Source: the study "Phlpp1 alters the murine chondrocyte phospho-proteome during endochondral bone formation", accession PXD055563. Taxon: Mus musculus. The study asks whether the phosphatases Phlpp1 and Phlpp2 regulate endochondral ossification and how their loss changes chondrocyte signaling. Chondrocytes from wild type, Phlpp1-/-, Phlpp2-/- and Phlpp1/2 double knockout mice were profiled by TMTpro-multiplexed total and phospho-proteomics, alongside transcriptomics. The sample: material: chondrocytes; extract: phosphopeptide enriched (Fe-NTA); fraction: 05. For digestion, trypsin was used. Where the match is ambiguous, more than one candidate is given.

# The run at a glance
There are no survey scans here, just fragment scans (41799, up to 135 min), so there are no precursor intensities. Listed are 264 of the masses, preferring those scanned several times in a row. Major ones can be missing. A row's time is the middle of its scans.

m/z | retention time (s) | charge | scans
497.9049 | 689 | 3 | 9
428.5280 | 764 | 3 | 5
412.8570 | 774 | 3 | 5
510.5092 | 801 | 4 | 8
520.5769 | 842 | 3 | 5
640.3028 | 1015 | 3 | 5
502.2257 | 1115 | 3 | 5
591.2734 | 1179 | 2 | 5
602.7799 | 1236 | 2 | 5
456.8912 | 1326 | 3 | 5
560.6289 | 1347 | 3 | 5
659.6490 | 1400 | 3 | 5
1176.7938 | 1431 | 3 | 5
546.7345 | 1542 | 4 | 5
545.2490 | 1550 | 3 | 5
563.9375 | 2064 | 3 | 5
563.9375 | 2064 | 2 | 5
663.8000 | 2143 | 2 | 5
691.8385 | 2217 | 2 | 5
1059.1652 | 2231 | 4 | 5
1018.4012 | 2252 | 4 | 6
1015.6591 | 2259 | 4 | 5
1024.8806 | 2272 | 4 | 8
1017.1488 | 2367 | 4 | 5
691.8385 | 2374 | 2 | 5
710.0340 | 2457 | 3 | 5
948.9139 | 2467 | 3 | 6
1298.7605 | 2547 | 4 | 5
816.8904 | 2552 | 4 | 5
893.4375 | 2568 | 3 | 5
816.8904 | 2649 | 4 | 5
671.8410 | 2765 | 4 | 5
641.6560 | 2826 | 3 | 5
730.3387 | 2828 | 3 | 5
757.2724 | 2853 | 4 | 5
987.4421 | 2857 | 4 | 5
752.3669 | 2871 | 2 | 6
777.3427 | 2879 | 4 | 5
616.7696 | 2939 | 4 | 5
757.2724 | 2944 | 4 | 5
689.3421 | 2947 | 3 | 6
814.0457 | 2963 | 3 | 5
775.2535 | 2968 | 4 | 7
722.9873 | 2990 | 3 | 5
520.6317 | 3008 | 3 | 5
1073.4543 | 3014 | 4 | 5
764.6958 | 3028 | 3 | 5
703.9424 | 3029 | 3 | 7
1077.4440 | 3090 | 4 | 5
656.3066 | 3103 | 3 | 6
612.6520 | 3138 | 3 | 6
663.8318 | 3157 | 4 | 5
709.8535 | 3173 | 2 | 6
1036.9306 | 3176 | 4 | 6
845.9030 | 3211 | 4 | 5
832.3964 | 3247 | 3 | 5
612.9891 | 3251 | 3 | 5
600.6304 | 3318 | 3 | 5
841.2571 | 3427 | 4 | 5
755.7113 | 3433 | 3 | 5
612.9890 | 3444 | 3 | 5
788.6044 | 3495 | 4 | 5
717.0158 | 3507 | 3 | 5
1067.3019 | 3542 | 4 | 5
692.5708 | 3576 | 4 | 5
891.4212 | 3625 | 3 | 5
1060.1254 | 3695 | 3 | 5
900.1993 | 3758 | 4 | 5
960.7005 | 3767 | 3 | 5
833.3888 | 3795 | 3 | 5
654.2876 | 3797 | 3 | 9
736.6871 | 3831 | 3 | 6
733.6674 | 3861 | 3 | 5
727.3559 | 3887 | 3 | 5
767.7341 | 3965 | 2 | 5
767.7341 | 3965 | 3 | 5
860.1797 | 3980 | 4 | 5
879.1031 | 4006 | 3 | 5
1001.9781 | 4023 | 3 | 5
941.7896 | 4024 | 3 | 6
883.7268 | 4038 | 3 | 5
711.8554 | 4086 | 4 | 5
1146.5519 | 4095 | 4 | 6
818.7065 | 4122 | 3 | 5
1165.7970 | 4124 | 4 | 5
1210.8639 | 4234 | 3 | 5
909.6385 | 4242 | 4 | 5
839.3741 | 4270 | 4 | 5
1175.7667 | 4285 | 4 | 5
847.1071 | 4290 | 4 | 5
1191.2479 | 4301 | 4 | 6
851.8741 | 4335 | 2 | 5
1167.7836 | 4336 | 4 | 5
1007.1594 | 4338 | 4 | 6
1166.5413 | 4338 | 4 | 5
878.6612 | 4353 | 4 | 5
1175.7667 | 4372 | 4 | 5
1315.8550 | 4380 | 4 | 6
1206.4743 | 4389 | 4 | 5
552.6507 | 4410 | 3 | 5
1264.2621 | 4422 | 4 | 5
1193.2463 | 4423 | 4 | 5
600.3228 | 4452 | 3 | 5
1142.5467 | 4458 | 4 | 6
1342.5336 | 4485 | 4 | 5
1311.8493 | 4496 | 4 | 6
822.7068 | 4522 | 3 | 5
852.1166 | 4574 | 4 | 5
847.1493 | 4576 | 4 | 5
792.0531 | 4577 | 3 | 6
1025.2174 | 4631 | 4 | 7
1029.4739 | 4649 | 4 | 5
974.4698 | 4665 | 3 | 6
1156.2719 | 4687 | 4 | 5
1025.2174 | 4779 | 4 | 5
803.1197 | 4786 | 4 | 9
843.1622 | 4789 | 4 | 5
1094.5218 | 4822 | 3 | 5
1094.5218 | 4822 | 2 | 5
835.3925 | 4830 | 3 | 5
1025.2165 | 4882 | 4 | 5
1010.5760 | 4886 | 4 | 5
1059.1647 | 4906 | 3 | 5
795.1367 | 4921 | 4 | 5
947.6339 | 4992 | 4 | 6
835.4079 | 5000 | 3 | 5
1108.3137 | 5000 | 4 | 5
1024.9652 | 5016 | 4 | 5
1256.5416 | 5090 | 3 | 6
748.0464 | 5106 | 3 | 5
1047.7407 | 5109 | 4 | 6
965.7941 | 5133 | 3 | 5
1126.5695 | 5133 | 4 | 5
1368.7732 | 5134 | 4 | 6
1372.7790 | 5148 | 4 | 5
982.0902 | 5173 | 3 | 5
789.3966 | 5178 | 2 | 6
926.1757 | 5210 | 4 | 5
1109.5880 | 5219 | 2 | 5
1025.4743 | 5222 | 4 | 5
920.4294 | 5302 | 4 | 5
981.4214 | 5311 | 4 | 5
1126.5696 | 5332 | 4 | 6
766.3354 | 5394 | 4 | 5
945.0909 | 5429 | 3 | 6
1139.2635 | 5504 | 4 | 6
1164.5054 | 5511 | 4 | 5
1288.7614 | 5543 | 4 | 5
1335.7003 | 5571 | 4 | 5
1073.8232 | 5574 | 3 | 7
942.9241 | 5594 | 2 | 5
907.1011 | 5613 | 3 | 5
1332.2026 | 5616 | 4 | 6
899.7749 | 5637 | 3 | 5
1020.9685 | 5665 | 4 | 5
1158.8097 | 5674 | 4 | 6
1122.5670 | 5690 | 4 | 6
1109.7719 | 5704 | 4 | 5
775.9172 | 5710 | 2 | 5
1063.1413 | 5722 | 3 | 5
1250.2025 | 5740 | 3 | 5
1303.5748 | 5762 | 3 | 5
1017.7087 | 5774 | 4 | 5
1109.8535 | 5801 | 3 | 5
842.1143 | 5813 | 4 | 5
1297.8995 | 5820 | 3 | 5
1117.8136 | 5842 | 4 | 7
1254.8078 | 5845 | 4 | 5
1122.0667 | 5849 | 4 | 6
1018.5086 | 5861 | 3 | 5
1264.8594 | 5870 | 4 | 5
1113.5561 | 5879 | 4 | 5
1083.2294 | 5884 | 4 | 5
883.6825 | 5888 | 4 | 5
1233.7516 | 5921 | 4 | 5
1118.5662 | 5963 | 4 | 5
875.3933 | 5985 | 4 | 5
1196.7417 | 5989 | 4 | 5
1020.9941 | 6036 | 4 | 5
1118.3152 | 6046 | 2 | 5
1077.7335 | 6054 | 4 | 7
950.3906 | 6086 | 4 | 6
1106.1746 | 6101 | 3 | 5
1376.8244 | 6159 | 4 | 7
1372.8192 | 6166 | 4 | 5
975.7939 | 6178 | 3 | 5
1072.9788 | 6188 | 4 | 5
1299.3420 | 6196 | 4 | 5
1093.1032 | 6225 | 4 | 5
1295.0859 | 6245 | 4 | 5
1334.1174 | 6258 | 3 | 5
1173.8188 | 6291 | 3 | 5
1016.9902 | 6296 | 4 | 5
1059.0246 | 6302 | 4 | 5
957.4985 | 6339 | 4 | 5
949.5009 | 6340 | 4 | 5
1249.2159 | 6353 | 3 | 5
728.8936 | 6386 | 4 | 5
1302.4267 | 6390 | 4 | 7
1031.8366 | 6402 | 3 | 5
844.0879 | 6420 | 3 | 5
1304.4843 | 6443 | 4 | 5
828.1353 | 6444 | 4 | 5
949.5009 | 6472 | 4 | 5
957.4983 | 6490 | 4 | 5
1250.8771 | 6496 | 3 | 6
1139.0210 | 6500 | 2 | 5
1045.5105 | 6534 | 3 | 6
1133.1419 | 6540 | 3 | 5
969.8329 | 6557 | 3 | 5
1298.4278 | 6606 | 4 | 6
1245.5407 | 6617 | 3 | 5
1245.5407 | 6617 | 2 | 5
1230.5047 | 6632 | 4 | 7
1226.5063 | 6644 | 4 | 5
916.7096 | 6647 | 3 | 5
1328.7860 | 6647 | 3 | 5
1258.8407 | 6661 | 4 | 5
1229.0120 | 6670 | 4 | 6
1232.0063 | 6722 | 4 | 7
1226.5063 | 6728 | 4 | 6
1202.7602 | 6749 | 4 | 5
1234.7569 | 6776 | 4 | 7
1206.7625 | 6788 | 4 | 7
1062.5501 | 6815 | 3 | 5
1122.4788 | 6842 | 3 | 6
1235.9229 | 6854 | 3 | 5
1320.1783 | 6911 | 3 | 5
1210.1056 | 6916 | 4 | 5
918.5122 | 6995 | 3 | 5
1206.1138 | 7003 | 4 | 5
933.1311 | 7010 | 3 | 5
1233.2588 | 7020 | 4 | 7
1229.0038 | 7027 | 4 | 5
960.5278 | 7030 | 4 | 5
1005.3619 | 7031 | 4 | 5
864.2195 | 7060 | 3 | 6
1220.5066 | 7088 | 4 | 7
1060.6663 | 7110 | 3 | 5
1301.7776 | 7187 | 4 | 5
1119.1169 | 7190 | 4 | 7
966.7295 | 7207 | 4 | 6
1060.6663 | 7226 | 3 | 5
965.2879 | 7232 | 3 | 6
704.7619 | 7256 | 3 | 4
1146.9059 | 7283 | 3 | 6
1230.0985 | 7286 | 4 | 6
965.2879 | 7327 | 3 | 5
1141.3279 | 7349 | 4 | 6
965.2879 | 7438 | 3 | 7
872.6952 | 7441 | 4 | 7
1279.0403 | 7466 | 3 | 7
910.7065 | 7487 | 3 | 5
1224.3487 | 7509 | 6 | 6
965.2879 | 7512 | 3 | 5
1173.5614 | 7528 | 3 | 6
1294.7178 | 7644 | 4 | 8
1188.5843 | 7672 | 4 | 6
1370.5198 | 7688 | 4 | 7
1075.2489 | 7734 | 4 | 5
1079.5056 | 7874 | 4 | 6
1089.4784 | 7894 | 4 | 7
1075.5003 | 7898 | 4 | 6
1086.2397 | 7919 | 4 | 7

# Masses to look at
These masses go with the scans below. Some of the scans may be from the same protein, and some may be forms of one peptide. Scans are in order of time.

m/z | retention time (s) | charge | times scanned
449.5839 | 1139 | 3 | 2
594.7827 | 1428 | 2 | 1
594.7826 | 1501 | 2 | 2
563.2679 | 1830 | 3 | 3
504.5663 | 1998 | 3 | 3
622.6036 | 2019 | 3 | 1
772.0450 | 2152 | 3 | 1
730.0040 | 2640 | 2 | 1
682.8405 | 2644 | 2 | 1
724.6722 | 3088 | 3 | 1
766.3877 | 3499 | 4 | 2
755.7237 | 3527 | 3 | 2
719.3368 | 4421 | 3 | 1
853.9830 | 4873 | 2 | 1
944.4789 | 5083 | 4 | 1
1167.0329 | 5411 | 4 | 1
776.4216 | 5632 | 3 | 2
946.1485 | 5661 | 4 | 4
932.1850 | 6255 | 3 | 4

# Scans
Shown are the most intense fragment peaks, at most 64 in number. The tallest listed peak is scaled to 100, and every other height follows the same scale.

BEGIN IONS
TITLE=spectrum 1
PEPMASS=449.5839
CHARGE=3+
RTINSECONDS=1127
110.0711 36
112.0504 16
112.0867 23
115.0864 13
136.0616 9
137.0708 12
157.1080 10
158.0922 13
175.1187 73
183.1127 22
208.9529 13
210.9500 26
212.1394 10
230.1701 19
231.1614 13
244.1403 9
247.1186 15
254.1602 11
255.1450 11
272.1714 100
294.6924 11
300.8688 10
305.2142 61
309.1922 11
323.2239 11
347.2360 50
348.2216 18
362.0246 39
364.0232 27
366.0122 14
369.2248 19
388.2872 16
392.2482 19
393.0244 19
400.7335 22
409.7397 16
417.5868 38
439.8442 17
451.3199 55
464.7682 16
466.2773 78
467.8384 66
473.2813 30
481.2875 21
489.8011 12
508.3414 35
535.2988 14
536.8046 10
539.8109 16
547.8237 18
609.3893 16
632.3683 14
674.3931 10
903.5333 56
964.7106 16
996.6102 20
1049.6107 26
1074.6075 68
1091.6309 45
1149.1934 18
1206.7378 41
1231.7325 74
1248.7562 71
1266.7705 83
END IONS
Fragment assignments: 175.1187 = y1 +R; 272.1714 = y2 +P; 369.2248 = y3 +P; 466.2773 = y4 +P; 231.1614 = b1^2+ +(+304.21)-R; 157.1080 = y1-18; 158.0922 = y1-17; 254.1602 = y2-18; 255.1450 = y2-17; 535.2988 = y5-98; 392.2482 = b4-98^2+; 112.0867 = R-17 immonium; 305.2142 = whole tag
Top candidate: (+304.21)-RPRS(+79.97)PPPR
Confidence: very high, 99%

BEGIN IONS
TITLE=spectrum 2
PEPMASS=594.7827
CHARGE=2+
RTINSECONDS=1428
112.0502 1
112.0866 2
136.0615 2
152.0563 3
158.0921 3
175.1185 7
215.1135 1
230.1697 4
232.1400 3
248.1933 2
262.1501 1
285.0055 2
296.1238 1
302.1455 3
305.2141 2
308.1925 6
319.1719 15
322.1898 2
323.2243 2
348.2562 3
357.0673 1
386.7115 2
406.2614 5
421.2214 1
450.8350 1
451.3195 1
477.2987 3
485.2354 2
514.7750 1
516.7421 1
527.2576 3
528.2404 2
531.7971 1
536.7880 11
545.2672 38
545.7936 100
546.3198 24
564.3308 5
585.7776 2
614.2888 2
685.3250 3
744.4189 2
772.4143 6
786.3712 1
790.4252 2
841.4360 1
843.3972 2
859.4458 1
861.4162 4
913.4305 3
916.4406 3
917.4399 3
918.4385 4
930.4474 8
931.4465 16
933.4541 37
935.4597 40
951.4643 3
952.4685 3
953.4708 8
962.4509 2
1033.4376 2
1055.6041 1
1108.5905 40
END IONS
Fragment assignments: 175.1185 = y1 +R; 232.1400 = y2 +G; 319.1719 = y3 +S; 545.2672 = y5 +PE; 406.2614 = b1 +(+304.21)-T; 477.2987 = b2 +A; 158.0921 = y1-17; 215.1135 = y2-17; 302.1455 = y3-17; 527.2576 = y5-18; 528.2404 = y5-17; 614.2888 = y6-98; 685.3250 = y7-98; 546.3198 = b3-98; 772.4143 = b5-98; 859.4458 = b6-98; 545.7936 = precursor-98^2+; 585.7776 = precursor-18^2+; 112.0866 = R-17 immonium; 305.2141 = whole tag
Top candidate: (+304.21)-TAS(+79.97)PESGR
Confidence: very high, 99%

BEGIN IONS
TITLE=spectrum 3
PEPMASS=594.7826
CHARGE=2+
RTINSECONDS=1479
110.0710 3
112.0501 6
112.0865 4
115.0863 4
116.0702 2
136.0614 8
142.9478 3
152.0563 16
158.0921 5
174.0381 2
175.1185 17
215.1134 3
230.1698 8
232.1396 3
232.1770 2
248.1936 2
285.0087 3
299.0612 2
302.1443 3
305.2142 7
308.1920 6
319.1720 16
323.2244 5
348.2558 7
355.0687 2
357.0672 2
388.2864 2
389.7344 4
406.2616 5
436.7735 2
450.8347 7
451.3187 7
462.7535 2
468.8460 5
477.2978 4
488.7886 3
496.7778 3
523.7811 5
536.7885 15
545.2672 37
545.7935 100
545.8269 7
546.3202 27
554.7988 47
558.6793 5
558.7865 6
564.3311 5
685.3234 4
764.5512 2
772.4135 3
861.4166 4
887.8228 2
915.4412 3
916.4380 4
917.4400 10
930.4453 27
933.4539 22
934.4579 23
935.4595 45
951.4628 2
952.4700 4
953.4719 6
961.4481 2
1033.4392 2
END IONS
The same precursor as scan 2. The peaks in common include that scan's b1, b2, y1, y2, y3 and y5.
Fragment assignments: 175.1185 = y1 +R; 232.1396 = y2 +G; 319.1720 = y3 +S; 545.2672 = y5 +PE; 406.2616 = b1 +(+304.21)-T; 477.2978 = b2 +A; 158.0921 = y1-17; 215.1134 = y2-17; 302.1443 = y3-17; 685.3234 = y7-98; 546.3202 = b3-98; 772.4135 = b5-98; 545.7935 = precursor-98^2+; 112.0865 = R-17 immonium; 305.2142 = whole tag
Top candidate: (+304.21)-TAS(+79.97)PESGR
Confidence: very high, 99%

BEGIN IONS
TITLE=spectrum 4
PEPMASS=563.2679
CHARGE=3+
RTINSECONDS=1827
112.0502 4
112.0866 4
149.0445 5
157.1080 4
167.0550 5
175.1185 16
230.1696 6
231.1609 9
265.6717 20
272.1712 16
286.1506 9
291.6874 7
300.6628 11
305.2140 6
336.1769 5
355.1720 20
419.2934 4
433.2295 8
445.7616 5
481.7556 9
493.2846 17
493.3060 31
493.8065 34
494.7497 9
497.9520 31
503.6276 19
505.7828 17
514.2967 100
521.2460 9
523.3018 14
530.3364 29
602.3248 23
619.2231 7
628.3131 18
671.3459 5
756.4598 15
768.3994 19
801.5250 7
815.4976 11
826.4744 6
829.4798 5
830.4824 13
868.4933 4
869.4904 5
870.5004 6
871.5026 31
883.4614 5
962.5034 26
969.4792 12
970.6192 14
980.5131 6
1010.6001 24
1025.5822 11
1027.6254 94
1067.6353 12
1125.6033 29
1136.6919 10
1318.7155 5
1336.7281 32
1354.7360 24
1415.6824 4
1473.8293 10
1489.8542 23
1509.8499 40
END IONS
Fragment assignments: 175.1185 = y1 +R; 602.3248 = y5; 231.1609 = b1^2+ +(+304.21)-R; 628.3131 = b2 +S(+79.97); 157.1080 = y1-18; 286.1506 = y2-17; 671.3459 = y6-98; 336.1769 = y6-98^2+; 768.3994 = y7-98; 433.2295 = y8-98^2+; 962.5034 = y9-98; 481.7556 = y9-98^2+; 530.3364 = b2-98; 265.6717 = b2-98^2+; 494.7497 = b6-98^2+; 1415.6824 = b10-98; 112.0866 = R-17 immonium; 305.2140 = whole tag
Top candidate: (+304.21)-RS(+79.97)PPPS(+79.97)PTTQR
Confidence: very high, 99%

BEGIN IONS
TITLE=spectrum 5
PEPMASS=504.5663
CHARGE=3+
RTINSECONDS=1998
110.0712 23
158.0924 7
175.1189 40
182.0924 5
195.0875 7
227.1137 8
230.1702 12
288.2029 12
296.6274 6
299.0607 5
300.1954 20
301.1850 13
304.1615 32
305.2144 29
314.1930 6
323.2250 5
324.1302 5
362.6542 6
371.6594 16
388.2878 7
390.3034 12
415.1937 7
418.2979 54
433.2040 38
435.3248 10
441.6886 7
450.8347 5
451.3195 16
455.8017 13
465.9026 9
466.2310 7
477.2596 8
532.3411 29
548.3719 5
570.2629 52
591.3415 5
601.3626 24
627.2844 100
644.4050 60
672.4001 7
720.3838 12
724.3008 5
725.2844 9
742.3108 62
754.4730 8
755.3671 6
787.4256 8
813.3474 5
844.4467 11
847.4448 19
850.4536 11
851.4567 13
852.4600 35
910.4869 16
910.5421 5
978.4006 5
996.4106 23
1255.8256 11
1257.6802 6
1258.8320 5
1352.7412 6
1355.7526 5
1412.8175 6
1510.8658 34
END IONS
Fragment assignments: 175.1189 = y1 +R; 304.1615 = y2 +E; 433.2040 = y3 +E; 570.2629 = y4 +H; 627.2844 = y5 +G; 742.3108 = y6 +N(+0.98); 371.6594 = y6^2+; 813.3474 = y7 +A; 418.2979 = b1 +(+304.21)-L; 532.3411 = b2 +N; 158.0924 = y1-17; 415.1937 = y3-18; 724.3008 = y6-18; 725.2844 = y6-17; 362.6542 = y6-18^2+; 441.6886 = y8-98^2+; 996.4106 = y9-98; 601.3626 = b3-98; 672.4001 = b4-98; 787.4256 = b5-98; 844.4467 = b6-98; 390.3034 = a1; 195.0875 = int(GH); 324.1302 = int(GHE); 110.0712 = H immonium; 305.2144 = whole tag
Top candidate: (+304.21)-LNS(+79.97)AN(+0.98)GHEER
Confidence: high, 90%

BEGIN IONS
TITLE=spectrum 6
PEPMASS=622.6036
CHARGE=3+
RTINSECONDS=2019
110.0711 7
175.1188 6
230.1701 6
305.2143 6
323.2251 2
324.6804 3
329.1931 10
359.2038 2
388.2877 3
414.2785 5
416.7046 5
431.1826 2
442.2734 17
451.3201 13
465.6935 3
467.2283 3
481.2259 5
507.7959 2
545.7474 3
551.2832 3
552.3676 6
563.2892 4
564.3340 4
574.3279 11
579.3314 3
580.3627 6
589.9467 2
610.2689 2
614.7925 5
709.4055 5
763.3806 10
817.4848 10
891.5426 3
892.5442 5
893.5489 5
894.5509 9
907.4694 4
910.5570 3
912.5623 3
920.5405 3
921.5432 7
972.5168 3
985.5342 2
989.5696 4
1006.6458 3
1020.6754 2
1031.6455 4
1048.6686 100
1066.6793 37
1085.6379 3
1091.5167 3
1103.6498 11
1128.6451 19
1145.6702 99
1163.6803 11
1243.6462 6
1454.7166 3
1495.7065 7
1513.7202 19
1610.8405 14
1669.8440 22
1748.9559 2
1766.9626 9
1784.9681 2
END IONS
Fragment assignments: 451.3201 = y1 +K(+304.21); 580.3627 = y2 +E; 709.4055 = y3 +E; 442.2734 = b1 +(+304.21)-H; 579.3314 = b2 +H; 431.1826 = b4^2+ +S(+79.97)D; 907.4694 = y5-98; 324.6804 = b3-98^2+; 763.3806 = b4-98; 465.6935 = b5-98^2+; 414.2785 = a1; 589.9467 = precursor-98^3+; 110.0711 = H immonium; 305.2143 = whole tag
Top candidate: (+304.21)-HHS(+79.97)DS(+79.97)EEEK(+304.21)
Confidence: high, 90%

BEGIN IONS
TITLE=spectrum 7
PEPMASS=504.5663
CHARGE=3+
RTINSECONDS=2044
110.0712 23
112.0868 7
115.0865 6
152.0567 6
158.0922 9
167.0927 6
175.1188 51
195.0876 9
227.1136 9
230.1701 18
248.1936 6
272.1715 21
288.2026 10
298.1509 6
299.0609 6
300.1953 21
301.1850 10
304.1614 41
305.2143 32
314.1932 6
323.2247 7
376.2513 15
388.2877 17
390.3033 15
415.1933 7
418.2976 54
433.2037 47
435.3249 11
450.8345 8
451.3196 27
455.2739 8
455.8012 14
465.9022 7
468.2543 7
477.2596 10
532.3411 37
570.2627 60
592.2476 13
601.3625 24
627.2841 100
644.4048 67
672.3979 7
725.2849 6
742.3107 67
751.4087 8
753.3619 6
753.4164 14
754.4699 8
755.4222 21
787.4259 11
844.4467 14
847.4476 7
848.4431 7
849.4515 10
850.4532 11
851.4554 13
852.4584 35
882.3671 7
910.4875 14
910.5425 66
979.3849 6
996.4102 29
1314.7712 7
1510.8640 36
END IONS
The same precursor as scan 5. Recurring here: scan 5's b1, b2, y1, y2, y3, y4, y5 and y6.
Fragment assignments: 175.1188 = y1 +R; 304.1614 = y2 +E; 433.2037 = y3 +E; 570.2627 = y4 +H; 627.2841 = y5 +G; 742.3107 = y6 +N(+0.98); 418.2976 = b1 +(+304.21)-L; 532.3411 = b2 +N; 158.0922 = y1-17; 415.1933 = y3-18; 725.2849 = y6-17; 882.3671 = y8-98; 996.4102 = y9-98; 601.3625 = b3-98; 672.3979 = b4-98; 787.4259 = b5-98; 844.4467 = b6-98; 390.3033 = a1; 167.0927 = int(GH-28); 195.0876 = int(GH); 110.0712 = H immonium; 112.0868 = R-17 immonium; 305.2143 = whole tag
Top candidate: (+304.21)-LNS(+79.97)AN(+0.98)GHEER
Confidence: high, 90%

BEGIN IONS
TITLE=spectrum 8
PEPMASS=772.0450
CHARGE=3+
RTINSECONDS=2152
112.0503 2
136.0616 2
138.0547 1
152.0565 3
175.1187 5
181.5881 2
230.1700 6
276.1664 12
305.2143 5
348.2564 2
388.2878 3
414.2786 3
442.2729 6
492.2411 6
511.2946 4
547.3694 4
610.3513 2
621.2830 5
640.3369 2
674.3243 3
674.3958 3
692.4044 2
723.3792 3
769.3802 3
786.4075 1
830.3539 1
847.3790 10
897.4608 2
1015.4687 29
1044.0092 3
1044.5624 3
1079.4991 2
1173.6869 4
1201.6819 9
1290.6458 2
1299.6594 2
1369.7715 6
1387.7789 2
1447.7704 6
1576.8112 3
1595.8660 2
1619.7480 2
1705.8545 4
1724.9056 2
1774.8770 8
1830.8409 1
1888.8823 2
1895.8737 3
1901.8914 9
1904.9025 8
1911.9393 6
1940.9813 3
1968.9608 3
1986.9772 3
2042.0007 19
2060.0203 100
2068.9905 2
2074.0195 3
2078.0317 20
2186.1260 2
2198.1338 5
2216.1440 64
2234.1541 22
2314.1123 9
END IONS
Fragment assignments: 175.1187 = y1 +R; 276.1664 = y2 +T; 492.2411 = y4 +SE; 621.2830 = y5 +E; 847.3790 = y7 +PE; 1015.4687 = y9 +PA; 1447.7704 = y10 +K(+304.21); 1576.8112 = y11 +E; 1705.8545 = y12 +E; 442.2729 = b1 +(+304.21)-H; 1299.6594 = b5; 830.3539 = y7-17; 1774.8770 = y13-98; 511.2946 = b2-98; 640.3369 = b3-98; 769.3802 = b4-98; 1201.6819 = b5-98; 1369.7715 = b7-98; 1595.8660 = b9-98; 1724.9056 = b10-98; 1940.9813 = b12-98; 414.2786 = a1; 2314.1123 = precursor; 305.2143 = whole tag
Top candidate: (+304.21)-HS(+79.97)EEK(+304.21)PAPEESETR
Confidence: very high, 99%

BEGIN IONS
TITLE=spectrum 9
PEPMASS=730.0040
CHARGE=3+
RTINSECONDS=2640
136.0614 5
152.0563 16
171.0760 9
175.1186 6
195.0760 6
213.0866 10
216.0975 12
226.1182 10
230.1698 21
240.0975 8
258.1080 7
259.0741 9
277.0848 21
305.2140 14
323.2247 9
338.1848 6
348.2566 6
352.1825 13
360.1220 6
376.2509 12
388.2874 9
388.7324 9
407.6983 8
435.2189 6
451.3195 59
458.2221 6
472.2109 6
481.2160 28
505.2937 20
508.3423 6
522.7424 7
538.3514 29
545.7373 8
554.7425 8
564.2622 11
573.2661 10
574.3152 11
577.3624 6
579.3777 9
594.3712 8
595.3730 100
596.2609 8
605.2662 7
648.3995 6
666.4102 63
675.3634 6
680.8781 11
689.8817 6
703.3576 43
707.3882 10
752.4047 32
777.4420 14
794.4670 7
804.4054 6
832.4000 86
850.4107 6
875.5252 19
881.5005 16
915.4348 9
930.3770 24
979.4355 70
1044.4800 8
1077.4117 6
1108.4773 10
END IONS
Fragment assignments: 451.3195 = y1 +K(+304.21); 538.3514 = y2 +S; 595.3730 = y3 +G; 666.4102 = y4 +A; 794.4670 = y5 +Q; 881.5005 = y6 +S; 376.2509 = b1 +(+304.21)-A; 505.2937 = b2 +E; 930.3770 = b5 +S(+79.97)EE; 1077.4117 = b6 +M(+15.99); 577.3624 = y3-18; 648.3995 = y4-18; 777.4420 = y5-17; 388.7324 = y5-18^2+; 574.3152 = b3-98; 703.3576 = b4-98; 832.4000 = b5-98; 979.4355 = b6-98; 1108.4773 = b7-98; 348.2566 = a1; 216.0975 = int(SQ); 259.0741 = int(EM(+15.99)-18); 277.0848 = int(EM(+15.99)); 305.2140 = whole tag
Top candidate: (+304.21)-AES(+79.97)EEM(+15.99)ETSQAGSK(+304.21)
Confidence: very high, 99%

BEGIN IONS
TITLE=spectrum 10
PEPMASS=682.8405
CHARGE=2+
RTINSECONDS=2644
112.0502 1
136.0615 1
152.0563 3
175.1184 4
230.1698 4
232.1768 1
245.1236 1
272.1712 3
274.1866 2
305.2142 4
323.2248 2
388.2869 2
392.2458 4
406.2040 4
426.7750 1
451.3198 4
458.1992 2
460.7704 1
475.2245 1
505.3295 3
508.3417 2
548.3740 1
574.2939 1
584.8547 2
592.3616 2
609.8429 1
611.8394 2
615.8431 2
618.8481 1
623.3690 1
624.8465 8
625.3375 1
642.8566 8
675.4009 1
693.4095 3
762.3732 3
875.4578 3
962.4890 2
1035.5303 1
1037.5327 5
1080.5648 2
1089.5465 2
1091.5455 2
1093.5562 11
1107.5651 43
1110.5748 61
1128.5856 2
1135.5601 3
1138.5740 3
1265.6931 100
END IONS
Fragment assignments: 175.1184 = y1 +R; 406.2040 = y4 +SGS; 392.2458 = b1 +(+304.21)-S; 505.3295 = b2 +I; 592.3616 = b3 +S; 693.4095 = b4 +T; 245.1236 = y2-17; 475.2245 = y5-98; 574.2939 = y6-98; 762.3732 = y8-98; 875.4578 = y9-98; 675.4009 = b4-18; 305.2142 = whole tag
Top candidate: (+304.21)-SISTVS(+79.97)SGSR
Confidence: high, 85%

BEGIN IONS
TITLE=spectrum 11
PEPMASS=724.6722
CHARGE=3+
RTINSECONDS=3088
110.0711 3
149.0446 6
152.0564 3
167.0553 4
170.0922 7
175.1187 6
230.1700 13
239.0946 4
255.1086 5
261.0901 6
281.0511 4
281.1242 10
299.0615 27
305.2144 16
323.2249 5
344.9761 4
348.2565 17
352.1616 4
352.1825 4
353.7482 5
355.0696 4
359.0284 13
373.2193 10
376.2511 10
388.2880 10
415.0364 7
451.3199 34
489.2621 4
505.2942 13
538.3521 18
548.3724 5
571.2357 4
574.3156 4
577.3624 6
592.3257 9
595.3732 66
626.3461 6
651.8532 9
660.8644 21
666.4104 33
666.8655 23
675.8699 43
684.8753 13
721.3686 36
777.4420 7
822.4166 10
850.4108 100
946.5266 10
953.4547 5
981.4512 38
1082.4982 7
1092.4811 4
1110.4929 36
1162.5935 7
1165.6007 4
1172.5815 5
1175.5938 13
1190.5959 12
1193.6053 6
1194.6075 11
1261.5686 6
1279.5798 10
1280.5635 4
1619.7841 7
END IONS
Relative to scan 9, this peptide measures about 16.00 Da lighter. Shared peaks include that scan's b1, b2, y1, y2, y3 and y4.
Fragment assignments: 451.3199 = y1 +K(+304.21); 538.3521 = y2 +S; 595.3732 = y3 +G; 666.4104 = y4 +A; 376.2511 = b1 +(+304.21)-A; 505.2942 = b2 +E; 592.3257 = b3 +S; 721.3686 = b4 +E; 850.4108 = b5 +E; 981.4512 = b6 +M; 1110.4929 = b7 +E; 577.3624 = y3-18; 777.4420 = y5-17; 574.3156 = b3-18; 1092.4811 = b7-18; 1280.5635 = b9-98; 348.2565 = a1; 822.4166 = a5; 953.4547 = a6; 1082.4982 = a7; 261.0901 = int(EM); 305.2144 = whole tag
Top candidate: (+304.21)-AESEEMETS(+79.97)QAGSK(+304.21)
Confidence: moderate, 80%
Other possibilities: (+304.21)-AESEEMET(+79.97)SQAGSK(+304.21) - very low, 15%

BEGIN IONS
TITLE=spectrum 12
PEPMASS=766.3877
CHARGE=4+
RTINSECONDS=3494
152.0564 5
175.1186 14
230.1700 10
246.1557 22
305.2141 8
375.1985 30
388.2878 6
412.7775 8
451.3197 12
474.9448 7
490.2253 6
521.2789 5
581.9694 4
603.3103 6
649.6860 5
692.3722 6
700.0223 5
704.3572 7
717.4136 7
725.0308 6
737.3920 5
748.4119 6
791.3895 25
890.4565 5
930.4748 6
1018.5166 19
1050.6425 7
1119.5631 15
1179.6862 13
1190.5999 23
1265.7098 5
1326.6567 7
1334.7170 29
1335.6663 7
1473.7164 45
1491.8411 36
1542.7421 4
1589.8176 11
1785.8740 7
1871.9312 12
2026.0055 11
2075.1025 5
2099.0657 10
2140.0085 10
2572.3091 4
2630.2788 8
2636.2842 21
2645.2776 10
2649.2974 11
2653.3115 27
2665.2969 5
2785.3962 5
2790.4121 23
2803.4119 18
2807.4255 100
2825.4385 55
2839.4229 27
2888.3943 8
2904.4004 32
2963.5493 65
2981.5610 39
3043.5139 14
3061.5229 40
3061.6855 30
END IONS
Fragment assignments: 175.1186 = y1 +R; 246.1557 = y2 +A; 375.1985 = y3 +E; 490.2253 = y4 +D; 603.3103 = y5 +L; 704.3572 = y6 +T; 791.3895 = y7 +S; 890.4565 = y8 +V; 1018.5166 = y10 +AG; 1119.5631 = y11 +T; 1190.5999 = y12 +A; 1473.7164 = y15 +PGE; 412.7775 = b2^2+ +(+304.21)-SK(+304.21); 1050.6425 = b4 +PE; 1179.6862 = b5 +E; 474.9448 = b7^3+ +SR; 1589.8176 = b8 +S(+79.97); 581.9694 = b10^3+ +PG; 725.0308 = b15^3+; 2888.3943 = b22; 1542.7421 = y16-98; 1785.8740 = y18-98; 1491.8411 = b8-98; 2075.1025 = b15-98; 1335.6663 = b20-18^2+; 305.2141 = whole tag
Top candidate: (+304.21)-SK(+304.21)PEESRS(+79.97)PGEATAGVSTLDEAR
Confidence: high, 90%
Other possibilities: (+304.21)-SK(+304.21)PEES(+79.97)RSPGEATAGVSTLDEAR - very low, 5%

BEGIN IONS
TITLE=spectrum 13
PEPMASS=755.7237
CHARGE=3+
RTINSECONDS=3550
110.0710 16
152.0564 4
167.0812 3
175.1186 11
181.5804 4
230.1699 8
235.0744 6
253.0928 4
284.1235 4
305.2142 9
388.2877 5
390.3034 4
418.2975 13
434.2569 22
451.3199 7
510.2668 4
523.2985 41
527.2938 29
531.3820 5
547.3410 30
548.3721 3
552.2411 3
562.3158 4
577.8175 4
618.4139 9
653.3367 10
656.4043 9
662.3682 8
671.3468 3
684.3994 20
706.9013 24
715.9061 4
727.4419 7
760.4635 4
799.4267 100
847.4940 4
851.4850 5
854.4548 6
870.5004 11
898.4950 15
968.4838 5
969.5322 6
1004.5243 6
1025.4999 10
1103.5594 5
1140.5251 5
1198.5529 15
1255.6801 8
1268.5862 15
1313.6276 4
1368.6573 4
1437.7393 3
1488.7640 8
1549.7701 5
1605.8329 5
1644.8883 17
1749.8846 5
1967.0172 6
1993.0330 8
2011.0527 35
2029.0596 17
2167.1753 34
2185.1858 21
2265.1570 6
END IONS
Fragment assignments: 175.1186 = y1 +R; 523.2985 = y5; 418.2975 = b1 +(+304.21)-I; 531.3820 = b2 +I; 618.4139 = b3 +S; 1549.7701 = y16-98; 1749.8846 = y18-98; 1644.8883 = b14-98; 390.3034 = a1; 2265.1570 = precursor; 305.2142 = whole tag
Top candidate: (+304.21)-IISPGSSTPSSTRS(+79.97)PPPGR
Confidence: moderate, 70%

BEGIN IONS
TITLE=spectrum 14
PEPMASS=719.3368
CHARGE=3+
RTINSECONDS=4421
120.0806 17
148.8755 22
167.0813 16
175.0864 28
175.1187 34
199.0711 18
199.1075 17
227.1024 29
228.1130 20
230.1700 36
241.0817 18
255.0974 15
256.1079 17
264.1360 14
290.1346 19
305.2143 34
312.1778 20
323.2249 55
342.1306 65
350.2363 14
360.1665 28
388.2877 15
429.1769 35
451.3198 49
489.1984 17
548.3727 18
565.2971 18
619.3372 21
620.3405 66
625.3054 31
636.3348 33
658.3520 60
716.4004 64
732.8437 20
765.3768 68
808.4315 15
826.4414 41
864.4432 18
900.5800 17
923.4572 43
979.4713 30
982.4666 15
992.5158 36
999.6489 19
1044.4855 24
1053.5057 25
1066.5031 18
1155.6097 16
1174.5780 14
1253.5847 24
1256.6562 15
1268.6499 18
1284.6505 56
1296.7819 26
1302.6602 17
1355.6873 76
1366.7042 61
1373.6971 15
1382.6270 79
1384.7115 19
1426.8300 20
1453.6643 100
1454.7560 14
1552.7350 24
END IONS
Fragment assignments: 175.1187 = y1 +R; 658.3520 = y6; 826.4414 = y8 +PA; 565.2971 = b2 +(+304.21)-ME; 636.3348 = b3 +A; 765.3768 = b4 +E; 864.4432 = b5 +V; 979.4713 = b6 +D; 1066.5031 = b7 +S; 808.4315 = y8-18; 992.5158 = y10-98; 305.2143 = whole tag
Top candidate: (+304.21)-MEAEVDSPS(+79.97)PAPSLGER
Confidence: very high, 98%

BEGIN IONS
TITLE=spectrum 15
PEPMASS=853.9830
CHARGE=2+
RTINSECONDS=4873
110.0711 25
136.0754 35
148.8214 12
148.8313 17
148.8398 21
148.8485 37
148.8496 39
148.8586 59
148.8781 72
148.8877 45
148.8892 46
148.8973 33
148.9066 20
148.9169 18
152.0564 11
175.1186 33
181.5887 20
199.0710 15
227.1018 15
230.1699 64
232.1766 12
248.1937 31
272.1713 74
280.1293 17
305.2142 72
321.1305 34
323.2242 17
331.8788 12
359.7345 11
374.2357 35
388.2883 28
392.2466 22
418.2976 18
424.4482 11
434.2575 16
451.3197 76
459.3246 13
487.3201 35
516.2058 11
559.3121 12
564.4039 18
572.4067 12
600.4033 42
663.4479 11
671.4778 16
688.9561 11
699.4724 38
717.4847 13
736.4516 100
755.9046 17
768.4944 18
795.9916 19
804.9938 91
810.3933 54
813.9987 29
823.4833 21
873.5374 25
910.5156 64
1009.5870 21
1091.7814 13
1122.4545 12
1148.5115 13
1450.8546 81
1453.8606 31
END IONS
Fragment assignments: 451.3197 = y1 +K(+304.21); 736.4516 = y4 +PST; 823.4833 = y5 +S; 910.5156 = y6 +S; 1009.5870 = y7 +V; 487.3201 = b2-98; 600.4033 = b3-98; 699.4724 = b4-98; 873.5374 = b6-98; 804.9938 = precursor-98^2+; 305.2142 = whole tag
Top candidate: (+304.21)-S(+79.97)LLVSSPSTK(+304.21)
Confidence: very high, 99%

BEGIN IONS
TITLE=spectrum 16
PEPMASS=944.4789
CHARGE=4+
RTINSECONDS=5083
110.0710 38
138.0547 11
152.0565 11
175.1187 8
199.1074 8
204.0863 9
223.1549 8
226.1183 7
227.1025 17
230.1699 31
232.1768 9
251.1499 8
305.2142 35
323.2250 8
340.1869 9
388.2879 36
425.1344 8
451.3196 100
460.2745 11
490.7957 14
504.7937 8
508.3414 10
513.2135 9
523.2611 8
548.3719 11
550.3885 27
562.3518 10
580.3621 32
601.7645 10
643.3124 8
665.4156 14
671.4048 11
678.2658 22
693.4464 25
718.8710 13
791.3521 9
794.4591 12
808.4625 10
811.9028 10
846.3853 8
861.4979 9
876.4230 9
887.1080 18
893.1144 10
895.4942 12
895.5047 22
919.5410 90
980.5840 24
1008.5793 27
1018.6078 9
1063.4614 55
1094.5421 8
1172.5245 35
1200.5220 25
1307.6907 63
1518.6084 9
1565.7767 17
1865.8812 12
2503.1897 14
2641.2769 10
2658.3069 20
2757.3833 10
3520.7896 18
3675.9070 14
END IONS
Fragment assignments: 451.3196 = y1 +K(+304.21); 580.3621 = y2 +E; 693.4464 = y3 +I; 919.5410 = y5 +PE; 460.2745 = y5^2+; 1018.6078 = y6 +V; 808.4625 = b4; 895.4942 = b5 +S; 1008.5793 = b6 +L; 504.7937 = b6^2+; 1307.6907 = b9 +PSD; 718.8710 = b10^2+ +E; 1565.7767 = b11 +E; 811.9028 = b12^2+ +G; 876.4230 = b13^2+ +E; 1865.8812 = b14 +N; 562.3518 = y2-18; 980.5840 = a6; 340.1869 = int(PEI); 305.2142 = whole tag
Top candidate: (+304.21)-RFAESLPSDEEGENYS(+79.97)K(+304.21)EVPEIEK(+304.21)
Confidence: high, 85%
Other possibilities: (+304.21)-RFAESLPSDEEGENY(+79.97)SK(+304.21)EVPEIEK(+304.21) - very low, 15%

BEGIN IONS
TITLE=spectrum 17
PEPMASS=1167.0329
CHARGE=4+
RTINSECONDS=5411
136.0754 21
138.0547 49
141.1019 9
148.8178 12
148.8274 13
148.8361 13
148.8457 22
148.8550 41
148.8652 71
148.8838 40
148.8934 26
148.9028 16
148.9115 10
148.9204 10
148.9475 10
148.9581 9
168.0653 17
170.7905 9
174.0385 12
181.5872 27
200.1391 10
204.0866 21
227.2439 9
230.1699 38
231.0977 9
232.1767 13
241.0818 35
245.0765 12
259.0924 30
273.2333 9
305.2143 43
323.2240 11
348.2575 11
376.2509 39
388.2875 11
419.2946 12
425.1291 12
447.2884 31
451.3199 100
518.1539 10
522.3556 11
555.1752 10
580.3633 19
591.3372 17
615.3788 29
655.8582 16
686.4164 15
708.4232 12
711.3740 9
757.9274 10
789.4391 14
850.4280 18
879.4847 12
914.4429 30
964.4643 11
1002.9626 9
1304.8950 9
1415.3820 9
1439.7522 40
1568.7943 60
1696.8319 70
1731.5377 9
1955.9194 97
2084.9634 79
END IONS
Fragment assignments: 451.3199 = y1 +K(+304.21); 580.3633 = y2 +E; 708.4232 = y3 +Q; 879.4847 = y5 +GN; 591.3372 = b5^2+; 655.8582 = b6^2+ +E; 1439.7522 = b7 +E; 1568.7943 = b8 +E; 1955.9194 = b11 +EEE; 2084.9634 = b12 +E; 711.3740 = b7-18^2+; 136.0754 = Y immonium; 305.2143 = whole tag
Top candidate: (+304.21)-GEK(+304.21)EEEEEEEEEINIYAVTEEES(+79.97)DEEGNQEK(+304.21)
Confidence: low, 55%
Other possibilities: (+304.21)-GEK(+304.21)EEEEEEEEEINIYAVT(+79.97)EEESDEEGNQEK(+304.21) - very low, 30%; (+304.21)-GEK(+304.21)EEEEEEEEEINIY(+79.97)AVTEEESDEEGNQEK(+304.21) - very low, 5%

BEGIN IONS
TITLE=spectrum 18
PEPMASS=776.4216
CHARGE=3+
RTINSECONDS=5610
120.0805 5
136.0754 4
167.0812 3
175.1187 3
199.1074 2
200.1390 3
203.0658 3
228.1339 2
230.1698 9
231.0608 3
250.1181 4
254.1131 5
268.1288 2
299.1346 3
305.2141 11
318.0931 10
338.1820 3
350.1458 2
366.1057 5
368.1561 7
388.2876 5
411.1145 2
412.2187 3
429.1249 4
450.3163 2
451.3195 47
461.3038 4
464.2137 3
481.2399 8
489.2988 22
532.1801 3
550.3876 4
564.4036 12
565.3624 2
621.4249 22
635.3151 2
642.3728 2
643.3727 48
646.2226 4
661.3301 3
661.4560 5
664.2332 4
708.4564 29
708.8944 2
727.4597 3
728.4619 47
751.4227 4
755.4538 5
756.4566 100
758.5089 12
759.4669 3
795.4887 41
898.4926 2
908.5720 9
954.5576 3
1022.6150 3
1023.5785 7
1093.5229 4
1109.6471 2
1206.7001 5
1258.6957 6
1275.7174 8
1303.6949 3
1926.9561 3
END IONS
Fragment assignments: 451.3195 = y1 +K(+304.21); 564.4036 = y2 +L; 621.4249 = y3 +G; 708.4564 = y4 +S; 795.4887 = y5 +S; 908.5720 = y6 +L; 1022.6150 = y7 +N; 1109.6471 = y8 +S; 1206.7001 = y9 +P; 489.2988 = b2 +(+304.21)-PS; 643.3727 = b4 +PG; 756.4566 = b5 +I; 954.5576 = b7 +PT; 1275.7174 = y10-98; 1023.5785 = b8-98; 461.3038 = a2; 728.4619 = a5; 199.1074 = int(PT); 200.1390 = int(NL-28); 228.1339 = int(NL); 299.1346 = int(PSN); 366.1057 = int(PTS(+79.97)); 412.2187 = int(PSNL); 664.2332 = int(PTS(+79.97)PSN); 305.2141 = whole tag
Top candidate: (+304.21)-PSPGIPTS(+79.97)PSNLSSGLK(+304.21)
Confidence: very high, 99%

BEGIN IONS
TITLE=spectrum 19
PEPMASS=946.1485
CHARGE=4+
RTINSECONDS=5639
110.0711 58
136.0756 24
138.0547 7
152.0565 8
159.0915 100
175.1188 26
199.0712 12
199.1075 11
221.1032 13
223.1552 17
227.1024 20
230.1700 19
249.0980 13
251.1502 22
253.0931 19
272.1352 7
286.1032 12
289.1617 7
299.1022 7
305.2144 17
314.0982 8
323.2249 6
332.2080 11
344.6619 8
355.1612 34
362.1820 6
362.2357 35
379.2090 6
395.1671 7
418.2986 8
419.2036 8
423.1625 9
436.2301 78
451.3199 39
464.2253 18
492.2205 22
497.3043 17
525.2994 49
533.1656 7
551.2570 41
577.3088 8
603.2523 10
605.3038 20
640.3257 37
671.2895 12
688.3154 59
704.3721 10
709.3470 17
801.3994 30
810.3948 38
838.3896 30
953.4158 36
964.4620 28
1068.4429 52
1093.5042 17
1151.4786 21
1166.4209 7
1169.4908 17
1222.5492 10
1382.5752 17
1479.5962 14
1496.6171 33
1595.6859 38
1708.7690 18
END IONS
Fragment assignments: 175.1188 = y1 +R; 289.1617 = y2 +N; 436.2301 = y3 +F; 551.2570 = y4 +D; 688.3154 = y5 +H; 344.6619 = y5^2+; 801.3994 = y6 +I; 964.4620 = y7 +Y; 1093.5042 = y8 +E; 1222.5492 = y9 +E; 1382.5752 = y10 +C(+57.02); 1496.6171 = y11 +N; 1595.6859 = y12 +V; 1708.7690 = y13 +L; 362.2357 = b1 +(+304.21)-G; 525.2994 = b2 +Y; 640.3257 = b3 +D; 1166.4209 = b7; 272.1352 = y2-17; 419.2036 = y3-17; 671.2895 = y5-17; 1479.5962 = y11-17; 709.3470 = b4-98; 838.3896 = b5-98; 953.4158 = b6-98; 1068.4429 = b7-98; 1169.4908 = b8-98; 497.3043 = a2; 199.1075 = int(EP-28); 223.1552 = int(HL-28); 227.1024 = int(EP); 251.1502 = int(HL); 253.0931 = int(HD); 355.1612 = int(PEQ); 379.2090 = int(QHL); 395.1671 = int(EQH); 492.2205 = int(PEQH); 533.1656 = int(NC(+57.02)EE); 605.3038 = int(PEQHL); 704.3721 = int(PEQHLV); 110.0711 = H immonium; 136.0756 = Y immonium; 159.0915 = W immonium; 305.2144 = whole tag
Top candidate: (+304.21)-GYDS(+79.97)EDDTWEPEQHLVNC(+57.02)EEYIHDFNR
Confidence: very high, 99%

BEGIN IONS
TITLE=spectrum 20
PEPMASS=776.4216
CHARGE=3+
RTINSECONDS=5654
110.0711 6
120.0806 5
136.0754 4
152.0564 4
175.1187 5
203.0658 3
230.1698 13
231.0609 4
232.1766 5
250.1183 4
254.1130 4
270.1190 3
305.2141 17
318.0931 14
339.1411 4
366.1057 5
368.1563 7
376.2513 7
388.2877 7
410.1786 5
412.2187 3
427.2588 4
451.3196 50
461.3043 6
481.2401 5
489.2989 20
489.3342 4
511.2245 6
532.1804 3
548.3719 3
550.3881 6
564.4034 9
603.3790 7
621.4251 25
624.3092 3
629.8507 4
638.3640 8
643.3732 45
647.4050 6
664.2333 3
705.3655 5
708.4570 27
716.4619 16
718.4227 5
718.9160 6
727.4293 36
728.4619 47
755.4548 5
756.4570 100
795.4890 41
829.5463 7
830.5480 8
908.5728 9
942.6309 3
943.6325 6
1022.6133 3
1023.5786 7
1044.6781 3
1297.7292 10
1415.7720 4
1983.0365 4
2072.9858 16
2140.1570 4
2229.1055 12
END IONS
The same precursor as scan 18. The peaks in common include scan 18's b5, y1, y2, y3, y4, y5, y6 and y7.
Fragment assignments: 451.3196 = y1 +K(+304.21); 564.4034 = y2 +L; 621.4251 = y3 +G; 708.4570 = y4 +S; 795.4890 = y5 +S; 908.5728 = y6 +L; 1022.6133 = y7 +N; 489.2989 = b2 +(+304.21)-PS; 643.3732 = b4 +PG; 756.4570 = b5 +I; 638.3640 = y10-98^2+; 1023.5786 = b8-98; 461.3043 = a2; 728.4619 = a5; 366.1057 = int(PTS(+79.97)); 412.2187 = int(PSNL); 664.2333 = int(PTS(+79.97)PSN); 305.2141 = whole tag
Top candidate: (+304.21)-PSPGIPTS(+79.97)PSNLSSGLK(+304.21)
Confidence: high, 90%
Other possibilities: (+304.21)-PSPGIPTSPS(+79.97)NLSSGLK(+304.21) - very low, 5%

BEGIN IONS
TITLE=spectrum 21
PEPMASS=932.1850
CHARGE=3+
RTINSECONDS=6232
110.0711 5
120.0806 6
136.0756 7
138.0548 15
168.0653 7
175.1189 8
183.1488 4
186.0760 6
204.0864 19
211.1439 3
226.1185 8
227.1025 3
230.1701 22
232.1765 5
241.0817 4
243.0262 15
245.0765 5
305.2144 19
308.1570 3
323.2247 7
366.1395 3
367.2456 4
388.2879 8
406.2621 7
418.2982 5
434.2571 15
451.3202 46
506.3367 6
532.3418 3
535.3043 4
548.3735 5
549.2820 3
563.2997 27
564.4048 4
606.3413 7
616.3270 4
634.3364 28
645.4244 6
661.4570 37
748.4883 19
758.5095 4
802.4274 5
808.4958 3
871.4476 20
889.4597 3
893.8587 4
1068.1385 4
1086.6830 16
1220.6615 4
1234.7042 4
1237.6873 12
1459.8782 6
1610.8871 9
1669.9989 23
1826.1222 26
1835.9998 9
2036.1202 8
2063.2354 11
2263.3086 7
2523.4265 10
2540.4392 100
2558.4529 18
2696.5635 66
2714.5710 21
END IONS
Fragment assignments: 451.3202 = y1 +K(+304.21); 564.4048 = y2 +L; 661.4570 = y3 +P; 748.4883 = y4 +S; 1086.6830 = y7 +PQI; 1459.8782 = y10 +PLY; 808.4958 = y11^2+ +R; 1826.1222 = y13 +PL; 434.2571 = b1 +(+304.21)-E; 563.2997 = b2 +E; 634.3364 = b3 +A; 802.4274 = b5 +PA; 2063.2354 = y16-98; 2263.3086 = y18-98; 616.3270 = b3-18; 871.4476 = b6-98; 1237.6873 = b9-98; 1610.8871 = b12-98; 1835.9998 = b14-98; 2036.1202 = b16-98; 406.2621 = a1; 535.3043 = a2; 606.3413 = a3; 183.1488 = int(PL-28); 211.1439 = int(PL); 226.1185 = int(PQ); 367.2456 = int(PLR); 136.0756 = Y immonium; 305.2144 = whole tag
Top candidate: (+304.21)-EEAPAS(+79.97)PLRPLYPQISPLK(+304.21)
Confidence: very high, 99%

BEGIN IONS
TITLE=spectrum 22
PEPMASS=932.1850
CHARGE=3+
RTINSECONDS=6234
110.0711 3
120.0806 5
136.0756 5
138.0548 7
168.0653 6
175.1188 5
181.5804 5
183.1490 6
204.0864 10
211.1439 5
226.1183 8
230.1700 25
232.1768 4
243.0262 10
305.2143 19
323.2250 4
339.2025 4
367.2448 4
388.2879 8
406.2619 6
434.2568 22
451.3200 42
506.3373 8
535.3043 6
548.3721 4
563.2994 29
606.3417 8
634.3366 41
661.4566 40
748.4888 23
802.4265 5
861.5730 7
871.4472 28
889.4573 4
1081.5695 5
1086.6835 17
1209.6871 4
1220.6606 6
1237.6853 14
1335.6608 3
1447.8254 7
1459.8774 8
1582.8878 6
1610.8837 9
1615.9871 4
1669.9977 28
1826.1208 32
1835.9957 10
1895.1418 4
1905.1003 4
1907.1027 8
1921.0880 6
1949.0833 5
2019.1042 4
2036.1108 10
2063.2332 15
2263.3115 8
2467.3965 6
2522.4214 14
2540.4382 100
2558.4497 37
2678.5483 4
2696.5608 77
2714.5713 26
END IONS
Same precursor as scan 21 and at about the same time. The peaks in common include scan 21's b3, b5, y1, y3, y4, y7, y10 and y13.
Fragment assignments: 451.3200 = y1 +K(+304.21); 661.4566 = y3 +PL; 748.4888 = y4 +S; 861.5730 = y5 +I; 1086.6835 = y7 +PQ; 1459.8774 = y10 +PLY; 1615.9871 = y11 +R; 1826.1208 = y13 +PL; 434.2568 = b1 +(+304.21)-E; 563.2994 = b2 +E; 634.3366 = b3 +A; 802.4265 = b5 +PA; 1335.6608 = b9; 1895.1418 = y14-98; 2063.2332 = y16-98; 2263.3115 = y18-98; 871.4472 = b6-98; 1237.6853 = b9-98; 1447.8254 = b11-98; 1610.8837 = b12-98; 1835.9957 = b14-98; 1949.0833 = b15-98; 2036.1108 = b16-98; 406.2619 = a1; 535.3043 = a2; 606.3417 = a3; 183.1490 = int(PL-28); 211.1439 = int(PL); 226.1183 = int(PQ); 339.2025 = int(PQI); 367.2448 = int(PLR); 136.0756 = Y immonium; 305.2143 = whole tag
Top candidate: (+304.21)-EEAPAS(+79.97)PLRPLYPQISPLK(+304.21)
Confidence: very high, 99%

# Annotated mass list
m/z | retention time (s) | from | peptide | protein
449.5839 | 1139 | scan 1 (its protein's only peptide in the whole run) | (+304.21)-RPRS(+79.97)PPPR | Rin2 (or a close relative) (rests on one peptide)
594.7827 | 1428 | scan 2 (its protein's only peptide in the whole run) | (+304.21)-TAS(+79.97)PESGR | Cep192 (rests on one peptide)
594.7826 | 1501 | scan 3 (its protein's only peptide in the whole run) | (+304.21)-TAS(+79.97)PESGR | Cep192 (rests on one peptide)
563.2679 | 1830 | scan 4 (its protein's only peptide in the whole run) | (+304.21)-RS(+79.97)PPPS(+79.97)PTTQR | Dnm3 (rests on one peptide)
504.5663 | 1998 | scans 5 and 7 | (+304.21)-LNS(+79.97)AN(+0.98)GHEER | Rbm39
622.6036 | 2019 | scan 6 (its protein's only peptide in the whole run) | (+304.21)-HHS(+79.97)DS(+79.97)EEEK(+304.21) | Zc3h4 (rests on one peptide)
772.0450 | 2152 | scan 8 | (+304.21)-HS(+79.97)EEK(+304.21)PAPEESETR | Susd5
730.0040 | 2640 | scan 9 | (+304.21)-AES(+79.97)EEM(+15.99)ETSQAGSK(+304.21) | Hspa4
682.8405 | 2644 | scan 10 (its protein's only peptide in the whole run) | (+304.21)-SISTVS(+79.97)SGSR | Spry2 (rests on one peptide)
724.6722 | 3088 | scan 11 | (+304.21)-AESEEMETS(+79.97)QAGSK(+304.21) (site uncertain) | Hspa4
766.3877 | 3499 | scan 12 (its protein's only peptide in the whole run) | (+304.21)-SK(+304.21)PEESRS(+79.97)PGEATAGVSTLDEAR (site uncertain) | Kdm4b (rests on one peptide)
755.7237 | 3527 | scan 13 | (+304.21)-IISPGSSTPSSTRS(+79.97)PPPGR (uncertain) | Rprd2, if the peptide is right
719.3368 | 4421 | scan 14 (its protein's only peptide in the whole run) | (+304.21)-MEAEVDSPS(+79.97)PAPSLGER | Chd3 (rests on one peptide)
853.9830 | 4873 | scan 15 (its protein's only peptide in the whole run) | (+304.21)-S(+79.97)LLVSSPSTK(+304.21) | Arhgap32 (rests on one peptide)
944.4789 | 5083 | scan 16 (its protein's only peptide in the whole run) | (+304.21)-RFAESLPSDEEGENYS(+79.97)K(+304.21)EVPEIEK(+304.21) (site uncertain) | Penk (rests on one peptide)
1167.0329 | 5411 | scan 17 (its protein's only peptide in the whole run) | (+304.21)-GEK(+304.21)EEEEEEEEEINIYAVTEEES(+79.97)DEEGNQEK(+304.21) (site uncertain) | Isy1 (rests on one peptide)
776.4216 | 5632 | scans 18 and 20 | (+304.21)-PSPGIPTS(+79.97)PSNLSSGLK(+304.21) | Rprd2
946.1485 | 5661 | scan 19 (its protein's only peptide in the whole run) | (+304.21)-GYDS(+79.97)EDDTWEPEQHLVNC(+57.02)EEYIHDFNR | Cdyl (rests on one peptide)
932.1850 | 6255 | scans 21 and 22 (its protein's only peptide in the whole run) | (+304.21)-EEAPAS(+79.97)PLRPLYPQISPLK(+304.21) | Foxk1 (rests on one peptide)